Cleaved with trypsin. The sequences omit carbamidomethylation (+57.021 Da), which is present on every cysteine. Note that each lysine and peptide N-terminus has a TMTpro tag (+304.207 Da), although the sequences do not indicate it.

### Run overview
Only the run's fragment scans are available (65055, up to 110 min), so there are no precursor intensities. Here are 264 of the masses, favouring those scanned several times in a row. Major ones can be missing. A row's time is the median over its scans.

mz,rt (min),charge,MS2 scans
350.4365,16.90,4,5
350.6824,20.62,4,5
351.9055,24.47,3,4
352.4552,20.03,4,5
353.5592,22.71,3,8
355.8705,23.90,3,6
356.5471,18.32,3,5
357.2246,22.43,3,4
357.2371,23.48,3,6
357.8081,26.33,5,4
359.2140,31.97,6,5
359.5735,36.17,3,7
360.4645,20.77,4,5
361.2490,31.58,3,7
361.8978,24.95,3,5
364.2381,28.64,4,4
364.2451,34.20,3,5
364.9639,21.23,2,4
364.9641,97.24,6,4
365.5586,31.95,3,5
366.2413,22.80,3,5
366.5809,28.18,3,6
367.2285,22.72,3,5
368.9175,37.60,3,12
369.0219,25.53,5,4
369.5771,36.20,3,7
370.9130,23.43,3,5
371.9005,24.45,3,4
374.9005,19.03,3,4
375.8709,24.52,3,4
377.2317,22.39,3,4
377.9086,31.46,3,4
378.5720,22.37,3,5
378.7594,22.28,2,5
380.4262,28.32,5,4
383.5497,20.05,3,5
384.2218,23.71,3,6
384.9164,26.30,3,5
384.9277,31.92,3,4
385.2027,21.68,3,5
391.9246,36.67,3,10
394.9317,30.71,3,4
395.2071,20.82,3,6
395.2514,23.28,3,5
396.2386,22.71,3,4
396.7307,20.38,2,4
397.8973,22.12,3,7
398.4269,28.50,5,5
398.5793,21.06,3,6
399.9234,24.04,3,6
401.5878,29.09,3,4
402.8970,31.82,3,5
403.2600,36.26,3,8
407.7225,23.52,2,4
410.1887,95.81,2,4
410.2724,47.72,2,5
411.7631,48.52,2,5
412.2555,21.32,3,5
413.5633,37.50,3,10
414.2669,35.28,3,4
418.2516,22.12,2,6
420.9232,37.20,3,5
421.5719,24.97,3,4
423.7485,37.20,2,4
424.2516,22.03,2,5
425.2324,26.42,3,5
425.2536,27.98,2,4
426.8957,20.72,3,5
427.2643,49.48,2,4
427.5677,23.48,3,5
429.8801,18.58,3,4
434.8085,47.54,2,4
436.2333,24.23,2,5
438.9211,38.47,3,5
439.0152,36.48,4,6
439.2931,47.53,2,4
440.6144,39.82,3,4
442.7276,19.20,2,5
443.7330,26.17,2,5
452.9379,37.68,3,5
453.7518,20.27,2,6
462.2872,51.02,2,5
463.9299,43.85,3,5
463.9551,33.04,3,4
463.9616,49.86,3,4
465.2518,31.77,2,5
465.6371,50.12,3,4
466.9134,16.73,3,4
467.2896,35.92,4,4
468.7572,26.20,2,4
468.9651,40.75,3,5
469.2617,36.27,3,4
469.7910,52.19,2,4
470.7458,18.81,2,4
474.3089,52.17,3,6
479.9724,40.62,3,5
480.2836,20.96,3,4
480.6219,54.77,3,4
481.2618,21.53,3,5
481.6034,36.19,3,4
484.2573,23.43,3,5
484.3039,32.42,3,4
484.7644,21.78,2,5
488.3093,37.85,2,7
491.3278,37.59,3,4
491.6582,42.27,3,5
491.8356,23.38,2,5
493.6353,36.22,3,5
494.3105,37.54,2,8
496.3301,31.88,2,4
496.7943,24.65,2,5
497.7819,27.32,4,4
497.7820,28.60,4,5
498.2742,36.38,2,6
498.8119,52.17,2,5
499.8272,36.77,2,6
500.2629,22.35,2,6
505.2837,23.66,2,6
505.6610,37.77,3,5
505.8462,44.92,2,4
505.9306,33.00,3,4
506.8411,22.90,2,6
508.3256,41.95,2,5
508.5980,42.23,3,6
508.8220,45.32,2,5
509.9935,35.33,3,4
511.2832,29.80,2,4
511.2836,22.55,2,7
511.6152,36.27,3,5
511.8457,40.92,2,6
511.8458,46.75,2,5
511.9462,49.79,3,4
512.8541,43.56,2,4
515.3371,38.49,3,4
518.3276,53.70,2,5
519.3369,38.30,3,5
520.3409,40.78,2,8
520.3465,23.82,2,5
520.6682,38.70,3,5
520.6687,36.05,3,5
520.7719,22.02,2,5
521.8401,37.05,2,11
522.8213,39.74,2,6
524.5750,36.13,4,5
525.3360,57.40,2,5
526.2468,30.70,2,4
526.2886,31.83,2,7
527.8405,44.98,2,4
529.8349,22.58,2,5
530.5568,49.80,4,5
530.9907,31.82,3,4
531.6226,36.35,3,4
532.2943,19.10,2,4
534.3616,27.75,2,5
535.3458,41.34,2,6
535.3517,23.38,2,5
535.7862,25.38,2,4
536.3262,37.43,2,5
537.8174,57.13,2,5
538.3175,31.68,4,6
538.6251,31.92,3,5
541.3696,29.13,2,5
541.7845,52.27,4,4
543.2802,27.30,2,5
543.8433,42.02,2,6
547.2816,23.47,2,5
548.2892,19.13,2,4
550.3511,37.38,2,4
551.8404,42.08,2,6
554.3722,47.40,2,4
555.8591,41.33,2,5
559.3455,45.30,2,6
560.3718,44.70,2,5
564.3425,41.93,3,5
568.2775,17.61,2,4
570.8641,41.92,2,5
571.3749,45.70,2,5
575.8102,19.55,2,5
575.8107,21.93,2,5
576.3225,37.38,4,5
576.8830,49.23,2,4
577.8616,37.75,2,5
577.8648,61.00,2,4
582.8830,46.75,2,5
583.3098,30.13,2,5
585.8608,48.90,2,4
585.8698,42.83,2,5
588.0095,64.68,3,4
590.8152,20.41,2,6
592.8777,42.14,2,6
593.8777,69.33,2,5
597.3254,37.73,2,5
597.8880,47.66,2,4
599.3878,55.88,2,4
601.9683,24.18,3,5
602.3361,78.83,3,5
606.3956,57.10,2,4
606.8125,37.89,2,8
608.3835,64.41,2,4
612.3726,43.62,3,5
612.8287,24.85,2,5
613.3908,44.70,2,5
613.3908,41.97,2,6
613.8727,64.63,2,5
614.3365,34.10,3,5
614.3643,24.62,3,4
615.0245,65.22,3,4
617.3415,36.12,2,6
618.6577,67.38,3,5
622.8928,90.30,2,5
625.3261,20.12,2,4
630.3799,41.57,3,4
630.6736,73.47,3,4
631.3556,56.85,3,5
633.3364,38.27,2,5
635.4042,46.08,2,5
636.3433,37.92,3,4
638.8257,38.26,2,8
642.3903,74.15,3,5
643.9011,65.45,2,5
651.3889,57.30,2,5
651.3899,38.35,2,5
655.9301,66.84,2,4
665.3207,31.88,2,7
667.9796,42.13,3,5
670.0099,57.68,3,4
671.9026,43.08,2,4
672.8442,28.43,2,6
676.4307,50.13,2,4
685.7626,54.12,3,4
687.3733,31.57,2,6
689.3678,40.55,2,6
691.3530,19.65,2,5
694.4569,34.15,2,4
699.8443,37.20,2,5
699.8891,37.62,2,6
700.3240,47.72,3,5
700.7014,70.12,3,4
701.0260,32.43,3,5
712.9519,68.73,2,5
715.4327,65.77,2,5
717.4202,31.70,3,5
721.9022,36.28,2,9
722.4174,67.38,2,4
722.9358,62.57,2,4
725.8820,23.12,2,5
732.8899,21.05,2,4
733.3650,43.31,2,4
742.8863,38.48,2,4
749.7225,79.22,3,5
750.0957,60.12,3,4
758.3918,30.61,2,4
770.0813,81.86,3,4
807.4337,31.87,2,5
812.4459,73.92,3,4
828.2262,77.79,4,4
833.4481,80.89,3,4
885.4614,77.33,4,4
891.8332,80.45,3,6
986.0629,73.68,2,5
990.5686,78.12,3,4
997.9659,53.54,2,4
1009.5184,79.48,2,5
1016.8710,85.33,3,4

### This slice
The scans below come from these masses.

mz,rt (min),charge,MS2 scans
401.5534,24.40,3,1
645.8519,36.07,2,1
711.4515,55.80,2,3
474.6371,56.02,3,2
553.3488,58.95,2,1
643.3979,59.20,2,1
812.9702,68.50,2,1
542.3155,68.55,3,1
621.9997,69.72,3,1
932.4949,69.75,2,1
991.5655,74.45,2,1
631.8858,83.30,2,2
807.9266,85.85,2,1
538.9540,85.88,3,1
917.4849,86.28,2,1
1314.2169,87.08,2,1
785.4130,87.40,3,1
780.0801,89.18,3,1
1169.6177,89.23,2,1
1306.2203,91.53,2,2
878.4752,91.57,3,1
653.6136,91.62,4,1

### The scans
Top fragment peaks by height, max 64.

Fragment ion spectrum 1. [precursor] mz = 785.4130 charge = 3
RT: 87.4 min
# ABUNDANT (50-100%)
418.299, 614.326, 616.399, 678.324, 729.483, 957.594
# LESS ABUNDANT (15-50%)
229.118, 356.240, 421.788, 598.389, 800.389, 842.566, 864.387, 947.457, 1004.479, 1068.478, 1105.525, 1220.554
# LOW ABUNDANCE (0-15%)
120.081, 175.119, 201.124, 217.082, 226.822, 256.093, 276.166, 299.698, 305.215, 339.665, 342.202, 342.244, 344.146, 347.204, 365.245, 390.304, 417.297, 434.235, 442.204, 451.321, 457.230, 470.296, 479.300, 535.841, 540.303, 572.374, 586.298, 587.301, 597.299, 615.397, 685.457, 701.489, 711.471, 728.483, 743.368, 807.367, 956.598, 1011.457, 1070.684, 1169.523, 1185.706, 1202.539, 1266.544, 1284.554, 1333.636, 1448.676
Peak assignments:
175.119 y1
276.166 y2
347.204 y3
434.235 y4
678.324 y6
339.665 y6^2
807.367 y7
864.387 y8
1011.457 y9
1068.478 y10
1169.523 y11
1284.554 y12
418.299 b1
616.399 b3
729.483 b4
842.566 b5
957.594 b6
1070.684 b7
1185.706 b8
614.326 y6-64
743.368 y7-64
800.389 y8-64
947.457 y9-64
1004.479 y10-64
1105.525 y11-64
1220.554 y12-64
1266.544 y12-18
1333.636 y13-64
598.389 b3-18
711.471 b4-18
390.304 a1
701.489 a4
201.124 internal-ID-28
217.082 internal-DT
229.118 internal-ID
342.202 internal-IID
344.146 internal-DID
457.230 internal-IDID
540.303 internal-PTIID
120.081 F immonium
305.215 whole tag
Peptide: LPTIIDIDTGFGEPM(ox)SATR
Estimated confidence: 99%

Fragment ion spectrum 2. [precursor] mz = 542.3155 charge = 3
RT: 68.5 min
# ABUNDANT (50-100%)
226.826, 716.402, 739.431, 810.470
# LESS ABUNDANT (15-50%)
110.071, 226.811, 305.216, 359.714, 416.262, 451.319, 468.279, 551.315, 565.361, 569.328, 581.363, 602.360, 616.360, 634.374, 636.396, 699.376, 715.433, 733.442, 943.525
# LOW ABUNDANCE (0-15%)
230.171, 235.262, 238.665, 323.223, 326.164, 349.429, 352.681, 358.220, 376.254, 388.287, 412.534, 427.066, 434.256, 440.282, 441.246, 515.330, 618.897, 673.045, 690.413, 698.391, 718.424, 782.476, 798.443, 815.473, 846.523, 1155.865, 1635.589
Peak assignments:
416.262 y3
515.330 y4
602.360 y5
716.402 y6
815.473 y7
943.525 y9
468.279 b1
569.328 b2
739.431 b4
810.470 b5
698.391 y6-18
699.376 y6-17
798.443 y7-17
551.315 b2-18
440.282 a1
782.476 a5
305.216 whole tag
Peptide: YTLGAVNSVIQR
Estimated confidence: 99%
Likely also present: EISVLAAANK, 3+, precursor 542.00. Ions: y1 451.319, y2 565.361, b3 634.374, y3 636.396, b4 733.442, b5 846.523

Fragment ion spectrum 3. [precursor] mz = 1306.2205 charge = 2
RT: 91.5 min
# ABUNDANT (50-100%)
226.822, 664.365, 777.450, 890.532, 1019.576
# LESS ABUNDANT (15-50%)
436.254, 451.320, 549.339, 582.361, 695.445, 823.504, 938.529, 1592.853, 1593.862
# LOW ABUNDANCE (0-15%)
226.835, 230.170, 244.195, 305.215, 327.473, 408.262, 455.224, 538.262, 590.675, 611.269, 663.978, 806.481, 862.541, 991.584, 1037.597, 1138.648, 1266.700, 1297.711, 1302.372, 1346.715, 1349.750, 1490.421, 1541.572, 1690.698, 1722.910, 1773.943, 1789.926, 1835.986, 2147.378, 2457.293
Peak assignments:
451.320 y1
582.361 y2
695.445 y3
823.504 y4
938.529 y5
1037.597 y6
1138.648 y7
1266.700 y8
1592.853 y11
436.254 b1
549.339 b2
664.365 b3
777.450 b4
890.532 b5
1019.576 b6
806.481 y4-17
408.262 a1
862.541 a5
991.584 a6
1297.711 prec-17^2
455.224 internal-PTQQ
305.215 whole tag
1593.862 y11 isotope
Peptide: MLDILEPTQQTVDQLMK
Estimated confidence: 99%

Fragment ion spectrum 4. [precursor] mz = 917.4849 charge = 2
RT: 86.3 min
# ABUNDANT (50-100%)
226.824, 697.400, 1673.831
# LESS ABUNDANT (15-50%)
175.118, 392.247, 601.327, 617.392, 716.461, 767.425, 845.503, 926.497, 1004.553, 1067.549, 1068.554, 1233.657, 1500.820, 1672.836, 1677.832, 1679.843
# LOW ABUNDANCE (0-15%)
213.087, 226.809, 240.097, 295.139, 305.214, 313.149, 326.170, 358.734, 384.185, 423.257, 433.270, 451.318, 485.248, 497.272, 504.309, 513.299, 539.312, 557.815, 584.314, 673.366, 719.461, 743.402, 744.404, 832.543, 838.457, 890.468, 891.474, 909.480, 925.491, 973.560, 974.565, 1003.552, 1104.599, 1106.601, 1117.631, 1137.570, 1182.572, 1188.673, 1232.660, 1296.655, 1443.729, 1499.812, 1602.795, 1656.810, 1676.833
Peak assignments:
175.118 y1
485.248 y3
584.314 y4
697.400 y5
909.480 y7
1067.549 y9
1182.572 y10
392.247 b1
539.312 b2
767.425 b4
838.457 b5
925.491 b6
1137.570 b8
891.474 y7-18
326.170 internal-PDL
305.214 whole tag
926.497 b6 isotope
1068.554 y9 isotope
Peptide: SFLDASPDLVFYR
Estimated confidence: 99%

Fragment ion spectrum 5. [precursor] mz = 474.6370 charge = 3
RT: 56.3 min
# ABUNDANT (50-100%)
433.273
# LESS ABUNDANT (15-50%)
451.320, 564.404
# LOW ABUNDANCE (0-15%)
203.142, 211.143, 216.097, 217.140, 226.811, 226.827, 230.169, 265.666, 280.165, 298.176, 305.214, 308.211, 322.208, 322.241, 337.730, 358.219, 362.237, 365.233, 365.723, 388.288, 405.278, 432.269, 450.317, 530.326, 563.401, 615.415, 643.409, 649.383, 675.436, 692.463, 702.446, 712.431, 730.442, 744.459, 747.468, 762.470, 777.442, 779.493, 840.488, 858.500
Peak assignments:
451.320 y1
564.404 y2
692.463 y3
779.493 y4
433.273 b1
530.326 b2
643.409 b3
730.442 b4
858.500 b5
675.436 y3-17
762.470 y4-17
712.431 b4-18
840.488 b5-18
405.278 a1
615.415 a3
702.446 a4
211.143 internal-PL
216.097 internal-SQ
280.165 internal-PLS-18
298.176 internal-PLS
305.214 whole tag
Peptide: QPLSQIK
Estimated confidence: 99%

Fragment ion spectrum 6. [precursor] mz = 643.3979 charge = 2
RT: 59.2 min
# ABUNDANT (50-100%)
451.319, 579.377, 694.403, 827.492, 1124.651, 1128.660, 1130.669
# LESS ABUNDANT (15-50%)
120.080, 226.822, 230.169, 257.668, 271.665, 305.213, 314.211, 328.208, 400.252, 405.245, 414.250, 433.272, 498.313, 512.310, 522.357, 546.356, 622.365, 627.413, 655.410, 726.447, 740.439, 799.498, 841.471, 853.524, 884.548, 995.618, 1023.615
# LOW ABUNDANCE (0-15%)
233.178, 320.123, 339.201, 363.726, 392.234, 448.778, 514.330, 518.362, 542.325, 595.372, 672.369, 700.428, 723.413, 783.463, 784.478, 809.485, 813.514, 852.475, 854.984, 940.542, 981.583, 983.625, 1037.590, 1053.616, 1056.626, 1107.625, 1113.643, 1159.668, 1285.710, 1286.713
Peak assignments:
740.439 y7
853.524 y8
433.272 b1
546.356 b2
700.428 b4
813.514 b5
884.548 b6
983.625 b7
723.413 y7-17
518.362 a2
305.213 whole tag
Peptide: QLPGLAVQR
Estimated confidence: 90%

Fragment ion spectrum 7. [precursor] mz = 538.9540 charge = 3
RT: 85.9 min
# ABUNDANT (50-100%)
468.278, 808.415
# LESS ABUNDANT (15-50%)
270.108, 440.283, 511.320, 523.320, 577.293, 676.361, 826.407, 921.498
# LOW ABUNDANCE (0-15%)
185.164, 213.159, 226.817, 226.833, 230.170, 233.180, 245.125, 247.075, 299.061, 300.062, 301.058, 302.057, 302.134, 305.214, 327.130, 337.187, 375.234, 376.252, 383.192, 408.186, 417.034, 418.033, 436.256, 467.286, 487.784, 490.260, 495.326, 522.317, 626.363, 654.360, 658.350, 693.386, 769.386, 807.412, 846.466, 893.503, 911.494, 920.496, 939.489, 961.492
Peak assignments:
375.234 y3
490.260 y4
577.293 y5
676.361 y6
846.466 y8
961.492 y9
376.252 b1
523.320 b2
654.360 b3
769.386 b4
826.407 b5
939.489 b6
245.125 y2-17
658.350 y6-18
495.326 a2
626.363 a3
911.494 a6
302.134 internal-VSD
305.214 whole tag
Peptide: AFMDGLVSDLSR
Estimated confidence: 99%

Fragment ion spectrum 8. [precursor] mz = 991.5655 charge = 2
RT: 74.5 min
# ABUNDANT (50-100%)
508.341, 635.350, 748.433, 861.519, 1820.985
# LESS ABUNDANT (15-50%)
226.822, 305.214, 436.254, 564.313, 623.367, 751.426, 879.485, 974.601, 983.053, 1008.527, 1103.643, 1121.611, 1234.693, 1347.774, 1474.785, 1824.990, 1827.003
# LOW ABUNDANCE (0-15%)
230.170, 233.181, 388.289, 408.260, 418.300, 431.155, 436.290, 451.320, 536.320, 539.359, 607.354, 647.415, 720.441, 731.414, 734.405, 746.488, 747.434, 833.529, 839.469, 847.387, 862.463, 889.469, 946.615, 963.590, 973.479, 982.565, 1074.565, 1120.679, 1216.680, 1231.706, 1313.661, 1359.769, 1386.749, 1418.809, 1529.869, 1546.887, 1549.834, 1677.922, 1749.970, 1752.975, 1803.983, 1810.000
Peak assignments:
451.320 y1
508.341 y2
623.367 y3
751.426 y4
879.485 y5
1008.527 y6
1121.611 y7
1234.693 y8
1347.774 y9
1418.809 y10
1546.887 y11
436.254 b1
564.313 b2
635.350 b3
748.433 b4
861.519 b5
974.601 b6
1103.643 b7
1231.706 b8
1359.769 b9
1474.785 b10
734.405 y4-17
862.463 y5-17
1216.680 y8-18
731.414 b4-17
408.260 a1
536.320 a2
607.354 a3
720.441 a4
982.565 prec-18^2
983.053 prec-17^2
305.214 whole tag
Peptide: MQALLLEQQDGK
Estimated confidence: 75%
Competing matches: MQALILEQQDGK (confidence 20%)
Mass alone cannot separate the I and L versions.

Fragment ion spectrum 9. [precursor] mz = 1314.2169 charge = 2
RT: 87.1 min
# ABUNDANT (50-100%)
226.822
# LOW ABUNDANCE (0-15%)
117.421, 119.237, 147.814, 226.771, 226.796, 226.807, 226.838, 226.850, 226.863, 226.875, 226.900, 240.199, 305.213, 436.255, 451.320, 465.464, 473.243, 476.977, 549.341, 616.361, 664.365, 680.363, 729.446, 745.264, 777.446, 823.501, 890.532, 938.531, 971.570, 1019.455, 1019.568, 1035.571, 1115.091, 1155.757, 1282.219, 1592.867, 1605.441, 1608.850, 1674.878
Relative to scan 3, the neutral mass is about 15.99 Da heavier. Shared peaks include scan 3's b1, b2, b3, b4, b5, b6 and y1. Moved by the same mass: that scan's y11 to 1608.850.
Peak assignments:
451.320 y1
1608.850 y11
436.255 b1
549.341 b2
664.365 b3
777.446 b4
890.532 b5
1019.568 b6
1035.571 y6-18
1282.219 prec-64^2
305.213 whole tag
Peptide: MLDILEPTQQTVDQLM(ox)K
Estimated confidence: 70%
Competing matches: MLDILEP(ox)TQQTVDQLMK (confidence 20%)
The site of the modification is ambiguous.

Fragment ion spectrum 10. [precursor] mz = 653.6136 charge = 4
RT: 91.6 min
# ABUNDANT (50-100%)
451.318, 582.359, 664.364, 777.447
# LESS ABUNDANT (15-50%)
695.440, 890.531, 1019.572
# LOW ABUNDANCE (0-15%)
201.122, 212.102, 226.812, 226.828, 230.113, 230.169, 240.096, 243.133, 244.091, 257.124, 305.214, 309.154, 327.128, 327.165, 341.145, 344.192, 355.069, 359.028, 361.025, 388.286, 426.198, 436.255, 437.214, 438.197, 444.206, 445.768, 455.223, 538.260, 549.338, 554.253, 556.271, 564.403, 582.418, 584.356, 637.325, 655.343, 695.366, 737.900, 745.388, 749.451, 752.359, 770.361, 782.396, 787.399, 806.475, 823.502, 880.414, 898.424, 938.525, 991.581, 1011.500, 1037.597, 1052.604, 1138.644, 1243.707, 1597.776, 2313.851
Same neutral mass as scan 3, at another charge and at about the same time. Recurring here: scan 3's b6, y1, y2, y3, y4, y5, y6 and y7.
Peak assignments:
451.318 y1
582.359 y2
695.440 y3
823.502 y4
938.525 y5
1037.597 y6
1138.644 y7
436.255 b1
549.338 b2
664.364 b3
777.447 b4
890.531 b5
1019.572 b6
806.475 y4-17
749.451 a4
991.581 a6
201.122 internal-TV
212.102 internal-TQ-18
230.113 internal-TQ
243.133 internal-LE
244.091 internal-DQ
257.124 internal-QQ
309.154 internal-PTQ-18
327.165 internal-PTQ
444.206 internal-QTVD
455.223 internal-PTQQ
556.271 internal-PTQQT
655.343 internal-PTQQTV
305.214 whole tag
Peptide: MLDILEPTQQTVDQLMK
Estimated confidence: 99%

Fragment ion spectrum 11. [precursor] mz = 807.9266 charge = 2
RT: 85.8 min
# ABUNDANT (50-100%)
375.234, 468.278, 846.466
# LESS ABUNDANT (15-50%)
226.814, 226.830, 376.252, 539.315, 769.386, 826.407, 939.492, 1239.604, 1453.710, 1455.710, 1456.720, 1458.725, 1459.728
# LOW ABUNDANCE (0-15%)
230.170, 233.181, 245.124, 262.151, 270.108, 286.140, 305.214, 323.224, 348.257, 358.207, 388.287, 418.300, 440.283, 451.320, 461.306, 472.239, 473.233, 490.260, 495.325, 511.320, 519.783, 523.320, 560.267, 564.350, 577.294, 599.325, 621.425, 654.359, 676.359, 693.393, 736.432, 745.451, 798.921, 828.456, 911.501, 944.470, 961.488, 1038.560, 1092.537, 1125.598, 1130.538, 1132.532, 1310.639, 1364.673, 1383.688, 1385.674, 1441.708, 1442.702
The same neutral mass as scan 7, at another charge and at about the same time. Shared peaks include that scan's b5, b6, y3, y4, y5, y6, y8 and y9.
Peak assignments:
262.151 y2
375.234 y3
490.260 y4
577.294 y5
676.359 y6
846.466 y8
961.488 y9
1092.537 y10
1239.604 y11
376.252 b1
523.320 b2
654.359 b3
769.386 b4
826.407 b5
939.492 b6
1038.560 b7
1125.598 b8
245.124 y2-17
358.207 y3-17
473.233 y4-17
560.267 y5-17
828.456 y8-18
944.470 y9-17
472.239 y9-18^2
348.257 a1
495.325 a2
911.501 a6
798.921 prec-18^2
286.140 internal-DGL
305.214 whole tag
Peptide: AFMDGLVSDLSR
Estimated confidence: 99%

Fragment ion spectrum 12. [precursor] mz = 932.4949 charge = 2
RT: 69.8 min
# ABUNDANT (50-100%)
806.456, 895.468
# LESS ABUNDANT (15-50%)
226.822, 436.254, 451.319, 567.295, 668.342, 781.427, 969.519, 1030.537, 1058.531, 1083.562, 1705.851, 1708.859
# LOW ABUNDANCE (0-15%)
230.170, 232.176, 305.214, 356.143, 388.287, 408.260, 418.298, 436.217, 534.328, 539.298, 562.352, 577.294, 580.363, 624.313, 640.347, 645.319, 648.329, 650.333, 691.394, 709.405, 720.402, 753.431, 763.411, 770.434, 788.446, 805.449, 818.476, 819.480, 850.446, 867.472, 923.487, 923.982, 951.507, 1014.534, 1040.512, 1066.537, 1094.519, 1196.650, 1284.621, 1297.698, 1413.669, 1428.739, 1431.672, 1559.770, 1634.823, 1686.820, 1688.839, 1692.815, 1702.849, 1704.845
Peak assignments:
451.319 y1
580.363 y2
709.405 y3
806.456 y4
969.519 y5
1083.562 y6
1196.650 y7
1297.698 y8
1428.739 y9
436.254 b1
567.295 b2
668.342 b3
781.427 b4
895.468 b5
1058.531 b6
1284.621 b8
1413.669 b9
562.352 y2-18
691.394 y3-18
788.446 y4-18
951.507 y5-18
1066.537 y6-17
650.333 b3-18
763.411 b4-18
1040.512 b6-18
408.260 a1
539.298 a2
640.347 a3
753.431 a4
867.472 a5
1030.537 a6
923.487 prec-18^2
923.982 prec-17^2
356.143 internal-PEE
305.214 whole tag
Peptide: MMTLNYPEEK
Estimated confidence: 99%

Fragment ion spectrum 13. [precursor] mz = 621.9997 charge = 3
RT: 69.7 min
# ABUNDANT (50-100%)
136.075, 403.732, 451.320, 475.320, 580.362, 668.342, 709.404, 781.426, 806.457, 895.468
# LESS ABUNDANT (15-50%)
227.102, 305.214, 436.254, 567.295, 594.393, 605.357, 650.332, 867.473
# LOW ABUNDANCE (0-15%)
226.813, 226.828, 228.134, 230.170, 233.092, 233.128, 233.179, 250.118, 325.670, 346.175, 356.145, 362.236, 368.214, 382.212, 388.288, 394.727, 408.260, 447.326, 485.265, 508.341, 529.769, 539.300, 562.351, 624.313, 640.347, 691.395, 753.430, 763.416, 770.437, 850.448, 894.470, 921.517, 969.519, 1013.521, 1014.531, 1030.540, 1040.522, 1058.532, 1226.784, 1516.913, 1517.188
Same neutral mass as scan 12, in a different charge state and at about the same time. Shared peaks include that scan's b4, b5, b6, y1, y2, y3, y4 and y5.
Peak assignments:
451.320 y1
580.362 y2
709.404 y3
806.457 y4
403.732 y4^2
969.519 y5
485.265 y5^2
436.254 b1
567.295 b2
668.342 b3
781.426 b4
895.468 b5
1058.532 b6
562.351 y2-18
691.395 y3-18
394.727 y4-18^2
650.332 b3-18
763.416 b4-18
1040.522 b6-18
408.260 a1
539.300 a2
640.347 a3
753.430 a4
867.473 a5
1030.540 a6
227.102 internal-PE
228.134 internal-LN
356.145 internal-PEE
136.075 Y immonium
305.214 whole tag
Peptide: MMTLNYPEEK
Estimated confidence: 99%

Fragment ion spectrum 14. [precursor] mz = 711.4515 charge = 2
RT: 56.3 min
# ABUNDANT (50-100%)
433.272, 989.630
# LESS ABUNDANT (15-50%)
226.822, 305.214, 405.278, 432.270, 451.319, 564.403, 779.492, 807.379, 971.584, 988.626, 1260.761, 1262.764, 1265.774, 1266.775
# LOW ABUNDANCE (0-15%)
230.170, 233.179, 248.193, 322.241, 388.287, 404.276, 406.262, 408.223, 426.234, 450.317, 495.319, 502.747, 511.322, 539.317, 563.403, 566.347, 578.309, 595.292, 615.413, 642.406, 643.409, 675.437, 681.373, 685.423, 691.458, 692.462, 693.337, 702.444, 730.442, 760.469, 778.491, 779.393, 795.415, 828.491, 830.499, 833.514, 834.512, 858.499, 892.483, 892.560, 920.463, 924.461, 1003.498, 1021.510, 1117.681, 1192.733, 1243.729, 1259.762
The same neutral mass as scan 5, at another charge and at about the same time. Shared peaks include that scan's b1, b3, b4, b5, y1, y2, y3 and y4.
Peak assignments:
451.319 y1
564.403 y2
692.462 y3
779.492 y4
989.630 y6
495.319 y6^2
433.272 b1
643.409 b3
730.442 b4
858.499 b5
971.584 b6
675.437 y3-17
405.278 a1
615.413 a3
830.499 a5
702.444 prec-18^2
426.234 internal-PLSQ
539.317 internal-PLSQI
305.214 whole tag
Peptide: QPLSQIK
Estimated confidence: 98%
Likely also present: TGDDNITWENDDK, 3+, precursor 711.02. Ions: y2 566.347, b3 578.309, y3 681.373, b4 693.337, y4 795.415, b5 807.379, b6 920.463, y5 924.461, b7 1021.510

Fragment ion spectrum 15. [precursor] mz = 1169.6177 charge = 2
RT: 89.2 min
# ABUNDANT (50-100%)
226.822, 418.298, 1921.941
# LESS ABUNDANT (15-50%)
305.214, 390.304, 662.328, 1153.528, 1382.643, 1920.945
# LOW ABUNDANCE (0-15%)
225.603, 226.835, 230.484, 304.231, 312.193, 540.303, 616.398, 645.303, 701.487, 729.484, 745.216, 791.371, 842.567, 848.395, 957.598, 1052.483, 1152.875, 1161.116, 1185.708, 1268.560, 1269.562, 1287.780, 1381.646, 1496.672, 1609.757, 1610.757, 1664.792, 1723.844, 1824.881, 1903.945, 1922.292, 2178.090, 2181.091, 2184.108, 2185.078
Relative to scan 1, the neutral mass is about 16.00 Da lighter. Recurring here: scan 1's b1, b3, b4, b5, b6 and b8. Moved by the same mass: scan 1's y6 to 662.328, y7 to 791.371, y8 to 848.395, y10 to 1052.483, y11 to 1153.528.
Peak assignments:
662.328 y6
791.371 y7
848.395 y8
1052.483 y10
1153.528 y11
1268.560 y12
1381.646 y13
1496.672 y14
1609.757 y15
1920.945 y18
418.298 b1
616.398 b3
729.484 b4
842.567 b5
957.598 b6
1185.708 b8
645.303 y6-17
390.304 a1
701.487 a4
1161.116 prec-17^2
312.193 internal-PTI
540.303 internal-PTIID
305.214 whole tag
1269.562 y12 isotope
1382.643 y13 isotope
1610.757 y15 isotope
Peptide: LPTIIDIDTGFGEPMSATR
Estimated confidence: 99%

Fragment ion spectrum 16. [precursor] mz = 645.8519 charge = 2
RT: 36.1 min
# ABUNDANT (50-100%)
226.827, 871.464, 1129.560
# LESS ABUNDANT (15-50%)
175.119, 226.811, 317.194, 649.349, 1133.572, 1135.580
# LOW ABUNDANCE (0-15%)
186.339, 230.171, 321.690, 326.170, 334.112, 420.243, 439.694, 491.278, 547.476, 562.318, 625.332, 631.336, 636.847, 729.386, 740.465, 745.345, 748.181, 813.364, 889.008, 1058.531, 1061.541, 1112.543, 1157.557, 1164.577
Peak assignments:
175.119 y1
317.194 y3
729.386 y7
871.464 y9
420.243 b1
491.278 b2
562.318 b3
649.349 b4
625.332 y6-17
631.336 b4-18
636.847 prec-18^2
326.170 internal-PVE
Peptide: DAASPVEAAR
Estimated confidence: 99%

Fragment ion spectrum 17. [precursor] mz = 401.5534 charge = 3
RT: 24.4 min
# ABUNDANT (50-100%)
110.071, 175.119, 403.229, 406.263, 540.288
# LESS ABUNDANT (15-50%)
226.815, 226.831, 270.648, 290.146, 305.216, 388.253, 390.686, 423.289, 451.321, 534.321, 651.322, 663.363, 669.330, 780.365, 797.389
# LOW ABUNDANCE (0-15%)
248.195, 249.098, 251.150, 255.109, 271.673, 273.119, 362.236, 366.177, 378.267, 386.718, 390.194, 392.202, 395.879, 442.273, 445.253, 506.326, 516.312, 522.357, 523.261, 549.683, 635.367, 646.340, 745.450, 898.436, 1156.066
Peak assignments:
175.119 y1
290.146 y2
403.229 y3
540.288 y4
270.648 y4^2
669.330 y5
797.389 y6
406.263 b1
534.321 b2
663.363 b3
273.119 y2-17
523.261 y4-17
651.322 y5-18
780.365 y6-17
390.194 y6-18^2
390.686 y6-17^2
516.312 b2-18
646.340 b3-17
392.202 b4-17^2
378.267 a1
506.326 a2
635.367 a3
395.879 prec-17^3
251.150 internal-HL
366.177 internal-HLD
110.071 H immonium
305.216 whole tag
Peptide: TQEHLDR
Estimated confidence: 99%

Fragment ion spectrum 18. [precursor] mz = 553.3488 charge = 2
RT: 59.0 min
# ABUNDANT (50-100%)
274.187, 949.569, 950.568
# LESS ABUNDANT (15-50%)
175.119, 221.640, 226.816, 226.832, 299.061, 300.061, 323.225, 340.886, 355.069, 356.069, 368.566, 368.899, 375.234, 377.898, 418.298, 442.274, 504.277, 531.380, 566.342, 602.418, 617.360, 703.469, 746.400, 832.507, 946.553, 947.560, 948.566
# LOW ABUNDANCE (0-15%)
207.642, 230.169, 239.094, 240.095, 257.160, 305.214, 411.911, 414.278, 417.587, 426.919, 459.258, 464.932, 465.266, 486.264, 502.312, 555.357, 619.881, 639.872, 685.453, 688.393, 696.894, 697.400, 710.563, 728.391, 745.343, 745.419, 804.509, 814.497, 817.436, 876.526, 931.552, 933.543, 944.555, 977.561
Peak assignments:
175.119 y1
274.187 y2
504.277 y4
688.393 y6
418.298 b1
531.380 b2
602.418 b3
703.469 b4
832.507 b5
257.160 y2-17
486.264 y4-18
685.453 b4-18
814.497 b5-18
804.509 a5
305.214 whole tag
Peptide: LLATEVR
Estimated confidence: 80%

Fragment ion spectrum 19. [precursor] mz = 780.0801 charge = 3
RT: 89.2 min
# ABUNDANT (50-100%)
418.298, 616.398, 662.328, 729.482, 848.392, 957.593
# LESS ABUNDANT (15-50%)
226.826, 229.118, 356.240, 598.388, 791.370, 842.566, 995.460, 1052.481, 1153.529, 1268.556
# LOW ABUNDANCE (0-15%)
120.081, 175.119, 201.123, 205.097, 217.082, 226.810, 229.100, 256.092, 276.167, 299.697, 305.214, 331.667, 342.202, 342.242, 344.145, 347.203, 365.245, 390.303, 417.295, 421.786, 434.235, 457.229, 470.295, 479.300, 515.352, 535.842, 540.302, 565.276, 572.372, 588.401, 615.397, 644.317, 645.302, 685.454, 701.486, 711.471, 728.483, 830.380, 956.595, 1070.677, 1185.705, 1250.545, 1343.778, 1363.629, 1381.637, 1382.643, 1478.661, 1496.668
The same neutral mass as scan 15, at another charge and at about the same time. The peaks in common include that scan's y6, y7, y8, y10, y11, y12, y13 and y14.
Peak assignments:
175.119 y1
276.167 y2
347.203 y3
434.235 y4
565.276 y5
662.328 y6
331.667 y6^2
791.370 y7
848.392 y8
995.460 y9
1052.481 y10
1153.529 y11
1268.556 y12
1381.637 y13
1496.668 y14
418.298 b1
515.352 b2
616.398 b3
729.482 b4
842.566 b5
957.593 b6
1070.677 b7
1185.705 b8
1343.778 b10
644.317 y6-18
645.302 y6-17
830.380 y8-18
1250.545 y12-18
1363.629 y13-18
1478.661 y14-18
598.388 b3-18
711.471 b4-18
390.303 a1
588.401 a3
701.486 a4
201.123 internal-ID-28
205.097 internal-GF
217.082 internal-DT
229.100 internal-PM
229.118 internal-ID
342.202 internal-IID
344.145 internal-DID
457.229 internal-IDID
540.302 internal-PTIID
120.081 F immonium
305.214 whole tag
1382.643 y13 isotope
Peptide: LPTIIDIDTGFGEPMSATR
Estimated confidence: 99%

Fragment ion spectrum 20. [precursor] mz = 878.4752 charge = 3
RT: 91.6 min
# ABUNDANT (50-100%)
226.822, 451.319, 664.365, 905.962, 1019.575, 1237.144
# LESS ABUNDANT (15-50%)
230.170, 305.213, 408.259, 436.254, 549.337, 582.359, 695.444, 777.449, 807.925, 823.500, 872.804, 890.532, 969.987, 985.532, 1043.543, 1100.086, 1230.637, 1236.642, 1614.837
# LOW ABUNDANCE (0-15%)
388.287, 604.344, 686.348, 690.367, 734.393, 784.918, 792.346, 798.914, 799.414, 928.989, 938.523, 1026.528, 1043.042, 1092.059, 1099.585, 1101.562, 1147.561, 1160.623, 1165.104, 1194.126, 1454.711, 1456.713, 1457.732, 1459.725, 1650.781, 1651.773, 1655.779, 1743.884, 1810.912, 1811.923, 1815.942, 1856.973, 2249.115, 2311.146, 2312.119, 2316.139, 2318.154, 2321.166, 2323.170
Compared with scan 3, the neutral mass is about 21.98 Da heavier. The peaks in common include scan 3's b3, b4, b5, b6, y1, y2, y3 and y4. Moved by the same mass: scan 3's y7 to 1160.623, y11 to 1614.837.
Peak assignments:
451.319 y1
582.359 y2
695.444 y3
823.500 y4
1160.623 y7
1614.837 y11
807.925 y11^2
1743.884 y12
1856.973 y13
928.989 y13^2
985.532 y14^2
1043.042 y15^2
1099.585 y16^2
436.254 b1
549.337 b2
664.365 b3
777.449 b4
890.532 b5
1019.575 b6
1810.912 b13
798.914 y11-18^2
799.414 y11-17^2
408.259 a1
872.804 prec-17^3
305.213 whole tag
1100.086 y16^2 isotope
1811.923 b13 isotope
Peptide: MLDILEPTQQTVDQLMK and a sodium ion in place of a proton (+21.982 Da), position not fixed by the fragments
Estimated confidence: 90%

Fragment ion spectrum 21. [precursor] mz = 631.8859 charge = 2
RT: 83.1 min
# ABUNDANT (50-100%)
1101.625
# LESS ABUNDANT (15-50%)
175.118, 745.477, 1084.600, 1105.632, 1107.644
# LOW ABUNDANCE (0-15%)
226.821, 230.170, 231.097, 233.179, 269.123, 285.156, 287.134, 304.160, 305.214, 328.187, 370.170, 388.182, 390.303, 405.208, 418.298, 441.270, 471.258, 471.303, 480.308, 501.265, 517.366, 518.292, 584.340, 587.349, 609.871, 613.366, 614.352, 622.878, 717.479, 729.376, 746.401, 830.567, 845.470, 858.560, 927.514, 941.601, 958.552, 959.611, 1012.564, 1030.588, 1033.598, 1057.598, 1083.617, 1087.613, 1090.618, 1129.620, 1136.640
Peak assignments:
175.118 y1
304.160 y2
405.208 y3
518.292 y4
746.401 y6
845.470 y7
418.298 b1
517.366 b2
745.477 b4
858.560 b5
959.611 b6
287.134 y2-17
388.182 y3-17
501.265 y4-17
613.366 y5-18
614.352 y5-17
729.376 y6-17
941.601 b6-18
390.303 a1
717.479 a4
830.567 a5
622.878 prec-18^2
328.187 internal-VDL
441.270 internal-VDLL
305.214 whole tag
Peptide: IVDLLTER
Estimated confidence: 99%

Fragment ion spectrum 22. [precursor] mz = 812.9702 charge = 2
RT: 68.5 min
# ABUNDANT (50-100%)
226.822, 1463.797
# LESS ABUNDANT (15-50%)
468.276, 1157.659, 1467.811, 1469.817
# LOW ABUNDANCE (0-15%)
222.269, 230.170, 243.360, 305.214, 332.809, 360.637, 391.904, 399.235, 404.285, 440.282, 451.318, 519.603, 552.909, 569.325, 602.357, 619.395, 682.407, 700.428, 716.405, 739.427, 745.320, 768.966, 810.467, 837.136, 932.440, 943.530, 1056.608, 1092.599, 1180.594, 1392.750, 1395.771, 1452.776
The same neutral mass as scan 2, at another charge and at about the same time. The peaks in common include that scan's b1, b2, b4, b5, y5, y6 and y9.
Peak assignments:
602.357 y5
716.405 y6
943.530 y9
1056.608 y10
1157.659 y11
468.276 b1
569.325 b2
682.407 b3
739.427 b4
810.467 b5
399.235 y3-17
1092.599 b8-18
440.282 a1
305.214 whole tag
Peptide: YTLGAVNSVIQR
Estimated confidence: 99%

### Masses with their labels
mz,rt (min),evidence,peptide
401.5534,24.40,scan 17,TQEHLDR
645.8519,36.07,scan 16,DAASPVEAAR
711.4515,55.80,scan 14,QPLSQIK
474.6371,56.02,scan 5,QPLSQIK
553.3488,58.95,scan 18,LLATEVR (uncertain)
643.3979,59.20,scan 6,QLPGLAVQR
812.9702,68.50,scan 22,YTLGAVNSVIQR
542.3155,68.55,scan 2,YTLGAVNSVIQR
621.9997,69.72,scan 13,MMTLNYPEEK
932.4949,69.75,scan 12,MMTLNYPEEK
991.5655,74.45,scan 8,MQALLLEQQDGK (I or L uncertain)
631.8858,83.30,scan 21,IVDLLTER
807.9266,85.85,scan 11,AFMDGLVSDLSR
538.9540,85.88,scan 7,AFMDGLVSDLSR
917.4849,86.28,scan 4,SFLDASPDLVFYR
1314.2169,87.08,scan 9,MLDILEPTQQTVDQLM(ox)K (site uncertain)
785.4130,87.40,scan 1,LPTIIDIDTGFGEPM(ox)SATR
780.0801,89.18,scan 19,LPTIIDIDTGFGEPMSATR
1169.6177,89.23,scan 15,LPTIIDIDTGFGEPMSATR
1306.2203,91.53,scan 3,MLDILEPTQQTVDQLMK
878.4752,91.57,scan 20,"MLDILEPTQQTVDQLMK and a sodium ion in place of a proton (+21.982 Da), position not fixed by the fragments"
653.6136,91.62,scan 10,MLDILEPTQQTVDQLMK